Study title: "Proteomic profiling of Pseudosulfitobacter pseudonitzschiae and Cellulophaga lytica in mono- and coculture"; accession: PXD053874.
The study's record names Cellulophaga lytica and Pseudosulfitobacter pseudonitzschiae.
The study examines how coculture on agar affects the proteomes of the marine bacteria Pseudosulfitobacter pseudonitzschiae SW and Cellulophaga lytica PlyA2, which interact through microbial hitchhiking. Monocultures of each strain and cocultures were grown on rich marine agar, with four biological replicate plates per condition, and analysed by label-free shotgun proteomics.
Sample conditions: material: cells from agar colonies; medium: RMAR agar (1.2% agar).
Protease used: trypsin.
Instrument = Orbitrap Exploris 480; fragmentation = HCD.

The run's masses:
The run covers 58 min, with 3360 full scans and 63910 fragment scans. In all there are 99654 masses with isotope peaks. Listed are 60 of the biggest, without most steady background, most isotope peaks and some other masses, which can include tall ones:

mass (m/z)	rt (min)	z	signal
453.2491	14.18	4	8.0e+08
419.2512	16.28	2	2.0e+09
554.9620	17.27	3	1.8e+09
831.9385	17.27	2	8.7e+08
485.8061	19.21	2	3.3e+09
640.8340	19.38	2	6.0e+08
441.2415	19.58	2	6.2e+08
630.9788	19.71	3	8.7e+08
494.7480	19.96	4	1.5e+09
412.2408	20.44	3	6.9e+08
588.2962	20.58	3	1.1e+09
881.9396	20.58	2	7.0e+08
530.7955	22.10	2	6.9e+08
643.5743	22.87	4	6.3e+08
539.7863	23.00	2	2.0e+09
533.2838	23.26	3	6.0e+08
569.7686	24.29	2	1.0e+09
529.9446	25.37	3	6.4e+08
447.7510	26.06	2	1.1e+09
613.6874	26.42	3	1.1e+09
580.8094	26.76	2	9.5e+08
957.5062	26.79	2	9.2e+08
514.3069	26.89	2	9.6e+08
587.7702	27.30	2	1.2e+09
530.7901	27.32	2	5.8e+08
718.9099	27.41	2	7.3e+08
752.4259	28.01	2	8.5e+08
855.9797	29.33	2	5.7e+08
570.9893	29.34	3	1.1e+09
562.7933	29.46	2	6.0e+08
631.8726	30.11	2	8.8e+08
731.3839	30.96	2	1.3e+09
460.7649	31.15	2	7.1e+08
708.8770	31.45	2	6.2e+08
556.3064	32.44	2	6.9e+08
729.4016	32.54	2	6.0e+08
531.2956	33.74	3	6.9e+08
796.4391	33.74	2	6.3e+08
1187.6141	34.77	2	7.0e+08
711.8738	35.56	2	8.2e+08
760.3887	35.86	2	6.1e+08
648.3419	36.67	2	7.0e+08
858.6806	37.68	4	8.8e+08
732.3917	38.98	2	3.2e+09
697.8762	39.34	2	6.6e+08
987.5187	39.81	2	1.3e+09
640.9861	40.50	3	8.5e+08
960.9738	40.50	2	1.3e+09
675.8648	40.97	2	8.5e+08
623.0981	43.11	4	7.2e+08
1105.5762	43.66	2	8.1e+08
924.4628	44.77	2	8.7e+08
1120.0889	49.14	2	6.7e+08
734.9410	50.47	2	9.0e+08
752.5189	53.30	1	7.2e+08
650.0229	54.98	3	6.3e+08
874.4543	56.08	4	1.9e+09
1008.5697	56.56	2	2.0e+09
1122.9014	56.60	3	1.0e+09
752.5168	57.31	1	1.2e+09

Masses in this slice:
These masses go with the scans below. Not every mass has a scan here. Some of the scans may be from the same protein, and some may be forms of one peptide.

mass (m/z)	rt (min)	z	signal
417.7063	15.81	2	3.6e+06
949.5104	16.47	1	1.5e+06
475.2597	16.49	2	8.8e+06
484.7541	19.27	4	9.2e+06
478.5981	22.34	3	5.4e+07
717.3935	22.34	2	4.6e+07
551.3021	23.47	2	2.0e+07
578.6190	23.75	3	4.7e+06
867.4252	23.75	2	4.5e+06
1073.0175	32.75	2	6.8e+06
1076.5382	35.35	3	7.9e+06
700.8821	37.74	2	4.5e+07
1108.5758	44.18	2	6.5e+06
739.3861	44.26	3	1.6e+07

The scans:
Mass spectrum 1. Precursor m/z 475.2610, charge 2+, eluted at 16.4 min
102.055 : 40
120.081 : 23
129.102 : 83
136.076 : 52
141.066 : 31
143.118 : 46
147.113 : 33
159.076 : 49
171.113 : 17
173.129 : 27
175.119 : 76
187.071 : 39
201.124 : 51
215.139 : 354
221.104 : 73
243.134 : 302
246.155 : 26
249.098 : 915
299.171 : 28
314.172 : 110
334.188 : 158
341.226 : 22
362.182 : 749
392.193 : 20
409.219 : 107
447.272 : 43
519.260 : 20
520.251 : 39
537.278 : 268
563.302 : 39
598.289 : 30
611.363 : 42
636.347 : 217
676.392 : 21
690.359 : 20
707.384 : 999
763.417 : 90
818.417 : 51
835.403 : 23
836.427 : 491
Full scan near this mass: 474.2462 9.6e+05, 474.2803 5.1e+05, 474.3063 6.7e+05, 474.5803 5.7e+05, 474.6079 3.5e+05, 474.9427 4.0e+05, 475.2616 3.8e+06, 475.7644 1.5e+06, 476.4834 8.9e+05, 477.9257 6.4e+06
Annotated peaks:
175.119 → y1 +R
246.155 → y2 +A
409.219 → y3 +Y
537.278 → y4 +Q
636.347 → y5 +V
707.384 → y6 +A
836.427 → y7 +E
243.134 → b2 +IE
314.172 → b3 +A
392.193 → y3-NH3
520.251 → y4-NH3
690.359 → y6-NH3
818.417 → y7-H2O
215.139 → a2
143.118 → int. AV-CO
171.113 → int. AV
299.171 → int. AVQ
102.055 → immonium E
136.076 → immonium Y
Peptide call: IEAVQYAR
Confidence in the match: confident
Protein: CTP synthase (pyrG, F0RH17)

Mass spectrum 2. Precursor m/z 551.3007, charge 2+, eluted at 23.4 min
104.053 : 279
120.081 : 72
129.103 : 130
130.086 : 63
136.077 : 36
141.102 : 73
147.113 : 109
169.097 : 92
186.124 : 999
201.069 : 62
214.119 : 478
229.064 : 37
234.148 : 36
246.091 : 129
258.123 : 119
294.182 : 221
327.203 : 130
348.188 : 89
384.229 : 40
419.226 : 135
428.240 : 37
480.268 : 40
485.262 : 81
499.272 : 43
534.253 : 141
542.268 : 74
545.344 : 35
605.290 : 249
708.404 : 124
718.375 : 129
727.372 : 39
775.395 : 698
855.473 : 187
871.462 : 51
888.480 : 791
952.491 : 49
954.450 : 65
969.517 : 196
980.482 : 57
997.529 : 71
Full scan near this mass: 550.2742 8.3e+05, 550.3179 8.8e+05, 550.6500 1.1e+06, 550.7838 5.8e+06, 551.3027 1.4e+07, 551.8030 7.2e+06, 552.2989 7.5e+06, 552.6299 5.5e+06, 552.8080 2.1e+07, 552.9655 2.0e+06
Annotated peaks:
147.113 → y1 +K
234.148 → y2 +S
348.188 → y3 +N
419.226 → y4 +A
534.253 → y5 +D
605.290 → y6 +A
718.375 → y7 +L
775.395 → y8 +G
888.480 → y9 +L
214.119 → b2 +NV
327.203 → b3 +L
129.103 → y1-H2O
130.086 → y1-NH3
186.124 → a2
Peptide call: NVLGLADANSK
Confidence in the match: confident
Protein: CTP synthase (pyrG, F0RH17)

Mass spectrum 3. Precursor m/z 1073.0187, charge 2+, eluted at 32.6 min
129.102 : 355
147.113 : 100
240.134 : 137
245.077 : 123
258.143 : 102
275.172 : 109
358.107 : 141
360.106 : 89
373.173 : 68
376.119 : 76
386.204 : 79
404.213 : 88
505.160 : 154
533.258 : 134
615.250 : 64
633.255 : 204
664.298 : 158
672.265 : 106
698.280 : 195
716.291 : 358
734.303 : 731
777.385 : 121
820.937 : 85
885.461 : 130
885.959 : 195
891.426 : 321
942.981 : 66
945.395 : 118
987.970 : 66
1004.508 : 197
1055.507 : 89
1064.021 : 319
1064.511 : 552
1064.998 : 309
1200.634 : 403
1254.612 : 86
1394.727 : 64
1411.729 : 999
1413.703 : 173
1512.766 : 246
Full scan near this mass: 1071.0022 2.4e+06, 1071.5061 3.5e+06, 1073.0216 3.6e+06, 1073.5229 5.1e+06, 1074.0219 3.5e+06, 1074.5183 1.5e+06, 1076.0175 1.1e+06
Annotated peaks:
147.113 → y1 +K
275.172 → y2 +Q
404.213 → y3 +E
533.258 → y4 +E
664.298 → y5 +M
777.385 → y6 +L
891.426 → y7 +N
1004.508 → y8 +I
1200.634 → y10 +PV
1411.729 → y12 +PN
1512.766 → y13 +T
820.937 → y14²⁺ +K
885.461 → y15²⁺ +E
942.981 → y16²⁺ +D
376.119 → b3 +EMD
505.160 → b4 +E
633.255 → b5 +K
734.303 → b6 +T
945.395 → b8 +PN
1254.612 → b11 +PVI
129.102 → y1-H2O
258.143 → y2-NH3
386.204 → y3-H2O
358.107 → b3-H2O
615.250 → b5-H2O
716.291 → b6-H2O
1064.021 → p-H2O²⁺
1064.511 → p-NH3²⁺
245.077 → int. DE
373.173 → int. DEK
885.959 → y15²⁺+i
Peptide call: EMDEKTPNPVINLMEEQK
Confidence in the match: confident
Protein: CTP synthase (pyrG, F0RH17)

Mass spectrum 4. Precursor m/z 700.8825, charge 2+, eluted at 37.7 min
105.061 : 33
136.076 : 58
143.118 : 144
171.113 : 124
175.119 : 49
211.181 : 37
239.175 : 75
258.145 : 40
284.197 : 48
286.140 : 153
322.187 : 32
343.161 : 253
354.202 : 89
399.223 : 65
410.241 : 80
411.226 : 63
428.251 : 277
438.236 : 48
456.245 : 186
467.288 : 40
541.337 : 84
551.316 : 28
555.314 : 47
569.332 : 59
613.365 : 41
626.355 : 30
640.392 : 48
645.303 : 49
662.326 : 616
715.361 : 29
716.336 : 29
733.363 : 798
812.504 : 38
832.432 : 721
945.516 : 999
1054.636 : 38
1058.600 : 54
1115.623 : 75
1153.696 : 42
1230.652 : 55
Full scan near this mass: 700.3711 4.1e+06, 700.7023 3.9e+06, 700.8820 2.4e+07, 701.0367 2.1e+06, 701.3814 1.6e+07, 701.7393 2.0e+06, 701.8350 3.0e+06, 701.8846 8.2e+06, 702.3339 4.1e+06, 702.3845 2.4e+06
Annotated peaks:
175.119 → y1 +R
662.326 → y6
733.363 → y7 +A
832.432 → y8 +V
945.516 → y9 +L
1058.600 → y10 +I
1115.623 → y11 +G
1230.652 → y12 +D
171.113 → b2 +GL
286.140 → b3 +D
343.161 → b4 +G
456.245 → b5 +I
569.332 → b6 +L
645.303 → y6-NH3
716.336 → y7-NH3
438.236 → b5-H2O
551.316 → b6-H2O
143.118 → a2
258.145 → a3
428.251 → a5
541.337 → a6
284.197 → int. GIL
399.223 → int. LDGI
Peptide call: GLDGILVAPGFGER
Confidence in the match: confident
Protein: CTP synthase (pyrG, F0RH17)

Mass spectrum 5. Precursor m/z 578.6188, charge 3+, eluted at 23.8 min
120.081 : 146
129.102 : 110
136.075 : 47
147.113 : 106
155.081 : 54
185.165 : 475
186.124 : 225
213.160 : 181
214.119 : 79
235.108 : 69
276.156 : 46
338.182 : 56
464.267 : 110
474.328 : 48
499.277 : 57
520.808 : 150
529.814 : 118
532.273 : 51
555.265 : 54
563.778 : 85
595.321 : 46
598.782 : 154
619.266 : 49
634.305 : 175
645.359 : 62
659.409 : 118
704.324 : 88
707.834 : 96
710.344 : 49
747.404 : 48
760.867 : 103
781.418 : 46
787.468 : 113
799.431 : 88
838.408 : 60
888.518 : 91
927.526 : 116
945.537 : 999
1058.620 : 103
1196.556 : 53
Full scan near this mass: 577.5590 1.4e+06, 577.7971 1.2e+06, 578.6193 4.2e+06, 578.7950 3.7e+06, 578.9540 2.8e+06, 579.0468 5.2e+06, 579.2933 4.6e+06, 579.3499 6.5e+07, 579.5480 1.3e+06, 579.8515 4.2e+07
Annotated peaks:
147.113 → y1 +K
276.156 → y2 +E
619.266 → y11²⁺
704.324 → y13²⁺ +GL
760.867 → y14²⁺ +L
214.119 → b2 +NV
129.102 → y1-H2O
186.124 → a2
Peptide call: NVLGLADANSKEMDEK
Confidence in the match: probable
Protein: CTP synthase (pyrG, F0RH17)
Probably mixed in: STKTNIPGVFASGDVQDKEYR, charge 4, m/z 578.80; its peaks: y2 338.182, b5 532.273, y4 595.321, b6 645.359, y5 710.344, b8 799.431, y6 838.408, y10 1196.556

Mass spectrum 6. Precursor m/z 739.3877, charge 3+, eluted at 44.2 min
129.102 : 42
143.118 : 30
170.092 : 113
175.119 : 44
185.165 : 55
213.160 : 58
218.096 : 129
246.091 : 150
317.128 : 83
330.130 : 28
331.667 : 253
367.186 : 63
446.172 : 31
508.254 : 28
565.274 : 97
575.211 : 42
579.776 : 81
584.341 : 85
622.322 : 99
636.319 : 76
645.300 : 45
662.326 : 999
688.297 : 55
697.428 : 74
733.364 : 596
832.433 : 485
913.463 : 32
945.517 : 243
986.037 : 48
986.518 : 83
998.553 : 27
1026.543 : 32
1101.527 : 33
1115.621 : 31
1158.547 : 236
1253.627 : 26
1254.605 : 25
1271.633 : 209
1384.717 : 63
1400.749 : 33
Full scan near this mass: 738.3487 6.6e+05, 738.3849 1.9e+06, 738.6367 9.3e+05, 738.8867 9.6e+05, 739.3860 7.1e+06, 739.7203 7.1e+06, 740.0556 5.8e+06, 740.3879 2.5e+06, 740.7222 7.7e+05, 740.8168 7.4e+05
Against scan 4, the neutral mass is about 815.39 Da heavier. The peaks in common include that scan's y1, y6, y7, y8, y9 and y11. Moved by the same mass: that scan's b3 to 1101.527 (b10 here), b4 to 1158.547 (b11 here), b5 to 1271.633 (b12 here), b6 to 1384.717 (b13 here).
Annotated peaks:
175.119 → y1 +R
508.254 → y4 +FGE
565.274 → y5 +G
662.326 → y6 +P
331.667 → y6²⁺
733.364 → y7 +A
367.186 → y7²⁺
832.433 → y8 +V
945.517 → y9 +L
1115.621 → y11 +GI
1400.749 → y14 +GLD
986.037 → y19²⁺
246.091 → b2 +NM
317.128 → b3 +A
446.172 → b4 +E
575.211 → b5 +E
688.297 → b6 +L
1101.527 → b10
1158.547 → b11 +G
579.776 → b11²⁺
1271.633 → b12 +I
636.319 → b12²⁺
1384.717 → b13 +L
645.300 → y6-NH3
1253.627 → b12-H2O
1254.605 → b12-NH3
218.096 → a2
185.165 → int. LV-CO
213.160 → int. LV
330.130 → int. AEE
Peptide call: NMAEELKGLDGILVAPGFGER
Confidence in the match: confident
Protein: CTP synthase (pyrG, F0RH17)

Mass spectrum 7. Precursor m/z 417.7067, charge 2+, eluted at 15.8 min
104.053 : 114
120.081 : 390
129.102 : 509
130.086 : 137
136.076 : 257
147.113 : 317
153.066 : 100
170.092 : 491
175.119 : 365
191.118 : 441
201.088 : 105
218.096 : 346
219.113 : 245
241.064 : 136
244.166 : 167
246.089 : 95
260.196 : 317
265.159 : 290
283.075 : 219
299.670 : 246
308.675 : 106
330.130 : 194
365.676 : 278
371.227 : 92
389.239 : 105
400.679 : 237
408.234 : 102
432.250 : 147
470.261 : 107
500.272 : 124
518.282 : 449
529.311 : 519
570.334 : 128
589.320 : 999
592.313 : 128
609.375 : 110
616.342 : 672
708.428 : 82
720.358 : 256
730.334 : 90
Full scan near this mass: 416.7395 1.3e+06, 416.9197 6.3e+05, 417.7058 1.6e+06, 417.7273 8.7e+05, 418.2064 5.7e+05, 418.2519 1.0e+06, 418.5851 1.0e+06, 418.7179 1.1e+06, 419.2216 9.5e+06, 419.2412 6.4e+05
Annotated peaks:
147.113 → y1 +K
260.196 → y2 +L
389.239 → y3 +E
518.282 → y4 +E
589.320 → y5 +A
720.358 → y6 +M
246.089 → b2 +NM
129.102 → y1-H2O
130.086 → y1-NH3
371.227 → y3-H2O
500.272 → y4-H2O
218.096 → a2
330.130 → int. AEE
104.053 → immonium M
Peptide call: NMAEELK
Confidence in the match: confident
Protein: CTP synthase (pyrG, F0RH17)

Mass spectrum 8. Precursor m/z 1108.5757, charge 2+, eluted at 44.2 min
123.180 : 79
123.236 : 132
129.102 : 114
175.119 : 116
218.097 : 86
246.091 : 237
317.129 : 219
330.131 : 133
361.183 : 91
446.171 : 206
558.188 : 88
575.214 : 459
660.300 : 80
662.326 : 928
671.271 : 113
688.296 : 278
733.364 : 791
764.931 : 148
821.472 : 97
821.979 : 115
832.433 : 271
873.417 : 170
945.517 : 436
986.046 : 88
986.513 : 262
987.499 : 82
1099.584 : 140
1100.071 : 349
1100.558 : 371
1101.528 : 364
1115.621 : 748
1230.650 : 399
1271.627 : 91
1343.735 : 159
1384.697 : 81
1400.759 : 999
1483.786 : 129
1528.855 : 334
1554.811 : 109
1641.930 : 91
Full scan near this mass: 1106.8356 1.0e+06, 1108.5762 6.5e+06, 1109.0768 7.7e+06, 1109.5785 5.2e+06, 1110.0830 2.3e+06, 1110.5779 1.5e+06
Same neutral mass as scan 6, at another charge and at about the same time. Recurring here: scan 6's b12, y1, y6, y7, y8, y9, y11 and y14.
Annotated peaks:
175.119 → y1 +R
361.183 → y3 +GE
662.326 → y6 +PGF
733.364 → y7 +A
832.433 → y8 +V
945.517 → y9 +L
1115.621 → y11 +GI
1230.650 → y12 +D
1343.735 → y13 +L
1400.759 → y14 +G
1528.855 → y15 +K
764.931 → y15²⁺
1641.930 → y16 +L
821.472 → y16²⁺
246.091 → b2 +NM
317.129 → b3 +A
446.171 → b4 +E
575.214 → b5 +E
688.296 → b6 +L
873.417 → b8 +KG
1101.528 → b10 +LD
1271.627 → b12 +GI
1483.786 → b14 +LV
1554.811 → b15 +A
558.188 → b5-NH3
671.271 → b6-NH3
218.097 → a2
660.300 → a6
1100.071 → p-NH3²⁺
330.131 → int. AEE
821.979 → y16²⁺+i
Peptide call: NMAEELKGLDGILVAPGFGER
Confidence in the match: confident
Protein: CTP synthase (pyrG, F0RH17)

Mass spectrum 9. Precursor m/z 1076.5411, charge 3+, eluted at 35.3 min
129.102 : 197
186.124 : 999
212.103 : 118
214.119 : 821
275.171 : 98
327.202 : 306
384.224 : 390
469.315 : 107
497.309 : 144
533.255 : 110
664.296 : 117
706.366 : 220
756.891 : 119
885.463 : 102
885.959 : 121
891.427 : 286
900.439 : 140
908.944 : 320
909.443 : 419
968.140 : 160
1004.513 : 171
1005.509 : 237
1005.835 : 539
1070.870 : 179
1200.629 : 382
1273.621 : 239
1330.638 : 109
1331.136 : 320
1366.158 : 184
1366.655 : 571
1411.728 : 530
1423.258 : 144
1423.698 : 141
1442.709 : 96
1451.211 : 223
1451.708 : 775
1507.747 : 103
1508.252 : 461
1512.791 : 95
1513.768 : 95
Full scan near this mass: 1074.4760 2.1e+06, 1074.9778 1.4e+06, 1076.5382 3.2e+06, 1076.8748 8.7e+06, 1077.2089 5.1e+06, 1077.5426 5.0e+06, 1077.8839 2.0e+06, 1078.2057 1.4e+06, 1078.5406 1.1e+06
Against scan 3, the neutral mass is about 1082.58 Da heavier. Shared peaks include scan 3's y4, y5, y7, y8, y10, y12, y13 and y15²⁺.
Annotated peaks:
275.171 → y2 +QK
533.255 → y4 +EE
664.296 → y5 +M
891.427 → y7 +NL
1004.513 → y8 +I
1200.629 → y10 +PV
1411.728 → y12 +PN
706.366 → y12²⁺
1512.791 → y13 +T
756.891 → y13²⁺
885.463 → y15²⁺ +EK
1330.638 → y23²⁺
1366.158 → y24²⁺ +A
1451.211 → y26²⁺ +GL
1507.747 → y27²⁺ +L
214.119 → b2 +NV
327.202 → b3 +L
384.224 → b4 +G
497.309 → b5 +L
908.944 → b17²⁺
129.102 → y1-H2O
900.439 → b17-NH3²⁺
186.124 → a2
469.315 → a5
1070.870 → p-NH3³⁺
212.103 → int. PN
885.959 → y15²⁺+i
909.443 → b17²⁺+i
1331.136 → y23²⁺+i
1366.655 → y24²⁺+i
Peptide call: NVLGLADANSKEMDEKTPNPVINLMEEQK
Confidence in the match: confident
Protein: CTP synthase (pyrG, F0RH17)

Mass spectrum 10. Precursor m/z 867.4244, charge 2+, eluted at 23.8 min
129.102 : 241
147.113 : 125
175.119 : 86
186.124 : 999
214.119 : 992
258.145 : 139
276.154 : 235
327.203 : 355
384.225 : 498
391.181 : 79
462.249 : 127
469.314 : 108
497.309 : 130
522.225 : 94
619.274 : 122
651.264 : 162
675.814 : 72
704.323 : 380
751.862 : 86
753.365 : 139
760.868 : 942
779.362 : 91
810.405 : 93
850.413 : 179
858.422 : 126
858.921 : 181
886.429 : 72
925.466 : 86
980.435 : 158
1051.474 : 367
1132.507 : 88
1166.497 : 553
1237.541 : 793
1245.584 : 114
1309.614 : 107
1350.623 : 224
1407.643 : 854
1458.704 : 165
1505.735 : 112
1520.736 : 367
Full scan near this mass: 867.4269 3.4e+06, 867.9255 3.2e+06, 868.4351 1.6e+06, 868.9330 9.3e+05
Same neutral mass as scan 5, at another charge and at about the same time. Recurring here: scan 5's b2, y1, y2, y11²⁺, y13²⁺ and y14²⁺.
Annotated peaks:
147.113 → y1 +K
276.154 → y2 +E
391.181 → y3 +D
522.225 → y4 +M
651.264 → y5 +E
779.362 → y6 +K
980.435 → y8 +NS
1051.474 → y9 +A
1166.497 → y10 +D
1237.541 → y11 +A
619.274 → y11²⁺
1350.623 → y12 +L
675.814 → y12²⁺
1407.643 → y13 +G
704.323 → y13²⁺
1520.736 → y14 +L
760.868 → y14²⁺
810.405 → y15²⁺ +V
214.119 → b2 +NV
327.203 → b3 +L
384.225 → b4 +G
497.309 → b5 +L
1458.704 → b14
129.102 → y1-H2O
258.145 → y2-H2O
751.862 → y14-H2O²⁺
186.124 → a2
469.314 → a5
858.422 → p-H2O²⁺
858.921 → p-H2O²⁺+i
Peptide call: NVLGLADANSKEMDEK
Confidence in the match: confident
Protein: CTP synthase (pyrG, F0RH17)

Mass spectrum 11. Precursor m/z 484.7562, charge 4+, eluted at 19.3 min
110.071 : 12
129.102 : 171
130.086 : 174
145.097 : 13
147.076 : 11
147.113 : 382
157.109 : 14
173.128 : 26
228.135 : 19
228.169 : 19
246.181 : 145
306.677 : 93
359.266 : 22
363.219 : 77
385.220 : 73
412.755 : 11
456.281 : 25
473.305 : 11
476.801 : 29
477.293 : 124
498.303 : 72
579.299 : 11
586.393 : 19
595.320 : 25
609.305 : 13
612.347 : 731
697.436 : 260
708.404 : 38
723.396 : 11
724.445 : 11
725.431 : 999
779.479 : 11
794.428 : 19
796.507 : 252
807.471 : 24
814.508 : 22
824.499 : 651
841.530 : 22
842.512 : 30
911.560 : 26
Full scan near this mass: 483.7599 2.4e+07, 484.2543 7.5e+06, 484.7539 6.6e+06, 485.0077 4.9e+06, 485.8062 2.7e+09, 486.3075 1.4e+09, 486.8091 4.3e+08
Annotated peaks:
147.113 → y1 +K
579.299 → y15³⁺
129.102 → y1-H2O
130.086 → y1-NH3
173.128 → a2
110.071 → immonium H
Peptide call: SIHSEHILGKNMAEELK
Confidence in the match: possible
Protein: CTP synthase (pyrG, F0RH17), if the peptide is right

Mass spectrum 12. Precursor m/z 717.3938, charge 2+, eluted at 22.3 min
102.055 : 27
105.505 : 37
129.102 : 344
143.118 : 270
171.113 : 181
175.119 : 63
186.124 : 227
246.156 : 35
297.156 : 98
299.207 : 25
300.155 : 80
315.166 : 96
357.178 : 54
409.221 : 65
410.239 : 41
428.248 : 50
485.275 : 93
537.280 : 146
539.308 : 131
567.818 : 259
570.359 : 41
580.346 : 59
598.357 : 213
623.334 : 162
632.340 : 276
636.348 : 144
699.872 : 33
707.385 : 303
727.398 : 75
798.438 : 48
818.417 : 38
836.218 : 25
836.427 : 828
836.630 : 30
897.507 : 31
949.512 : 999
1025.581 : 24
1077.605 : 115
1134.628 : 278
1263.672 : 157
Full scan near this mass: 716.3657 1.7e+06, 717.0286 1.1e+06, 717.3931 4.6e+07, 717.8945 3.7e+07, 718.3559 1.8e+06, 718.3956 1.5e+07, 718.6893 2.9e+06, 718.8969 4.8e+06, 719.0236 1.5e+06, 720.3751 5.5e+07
Compared with scan 1, the neutral mass is about 484.27 Da heavier. Shared peaks include scan 1's y1, y2, y3, y4, y5, y6 and y7. Shifted by that mass: that scan's b2 to 727.398 (b7 here), b3 to 798.438 (b8 here).
Annotated peaks:
175.119 → y1 +R
246.156 → y2 +A
409.221 → y3 +Y
537.280 → y4 +Q
636.348 → y5 +V
707.385 → y6 +A
836.427 → y7 +E
949.512 → y8 +I
1077.605 → y9 +K
539.308 → y9²⁺
1134.628 → y10 +G
567.818 → y10²⁺
1263.672 → y11 +E
632.340 → y11²⁺
171.113 → b2 +GI
300.155 → b3 +E
357.178 → b4 +G
485.275 → b5 +K
598.357 → b6 +I
727.398 → b7 +E
798.438 → b8 +A
897.507 → b9 +V
818.417 → y7-H2O
623.334 → y11-H2O²⁺
580.346 → b6-H2O
143.118 → a2
570.359 → a6
186.124 → int. GK
297.156 → int. EGK-H2O
299.207 → int. GKI
315.166 → int. EGK
428.248 → int. IEGK
102.055 → immonium E
Peptide call: GIEGKIEAVQYAR
Confidence in the match: confident
Protein: CTP synthase (pyrG, F0RH17)

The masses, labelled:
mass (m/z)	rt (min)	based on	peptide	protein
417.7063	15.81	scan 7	NMAEELK	pyrG
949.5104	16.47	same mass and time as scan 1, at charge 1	IEAVQYAR	pyrG
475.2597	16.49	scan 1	IEAVQYAR	pyrG
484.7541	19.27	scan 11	SIHSEHILGKNMAEELK (uncertain)	pyrG, if the peptide is right
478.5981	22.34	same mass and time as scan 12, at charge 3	GIEGKIEAVQYAR	pyrG
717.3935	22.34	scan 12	GIEGKIEAVQYAR	pyrG
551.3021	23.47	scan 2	NVLGLADANSK	pyrG
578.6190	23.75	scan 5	NVLGLADANSKEMDEK	pyrG
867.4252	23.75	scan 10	NVLGLADANSKEMDEK	pyrG
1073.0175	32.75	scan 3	EMDEKTPNPVINLMEEQK	pyrG
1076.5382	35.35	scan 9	NVLGLADANSKEMDEKTPNPVINLMEEQK	pyrG
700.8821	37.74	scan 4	GLDGILVAPGFGER	pyrG
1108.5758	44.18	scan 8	NMAEELKGLDGILVAPGFGER	pyrG
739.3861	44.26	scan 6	NMAEELKGLDGILVAPGFGER	pyrG

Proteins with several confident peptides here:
- Scans 1, 2, 3, 4, 5, 6, 7, 8, 9, 10 and 12: 9 peptides of CTP synthase (pyrG, F0RH17). These scans cover residues 341-374 and 397-425 of its 540 residues. Scan 11 may belong here too.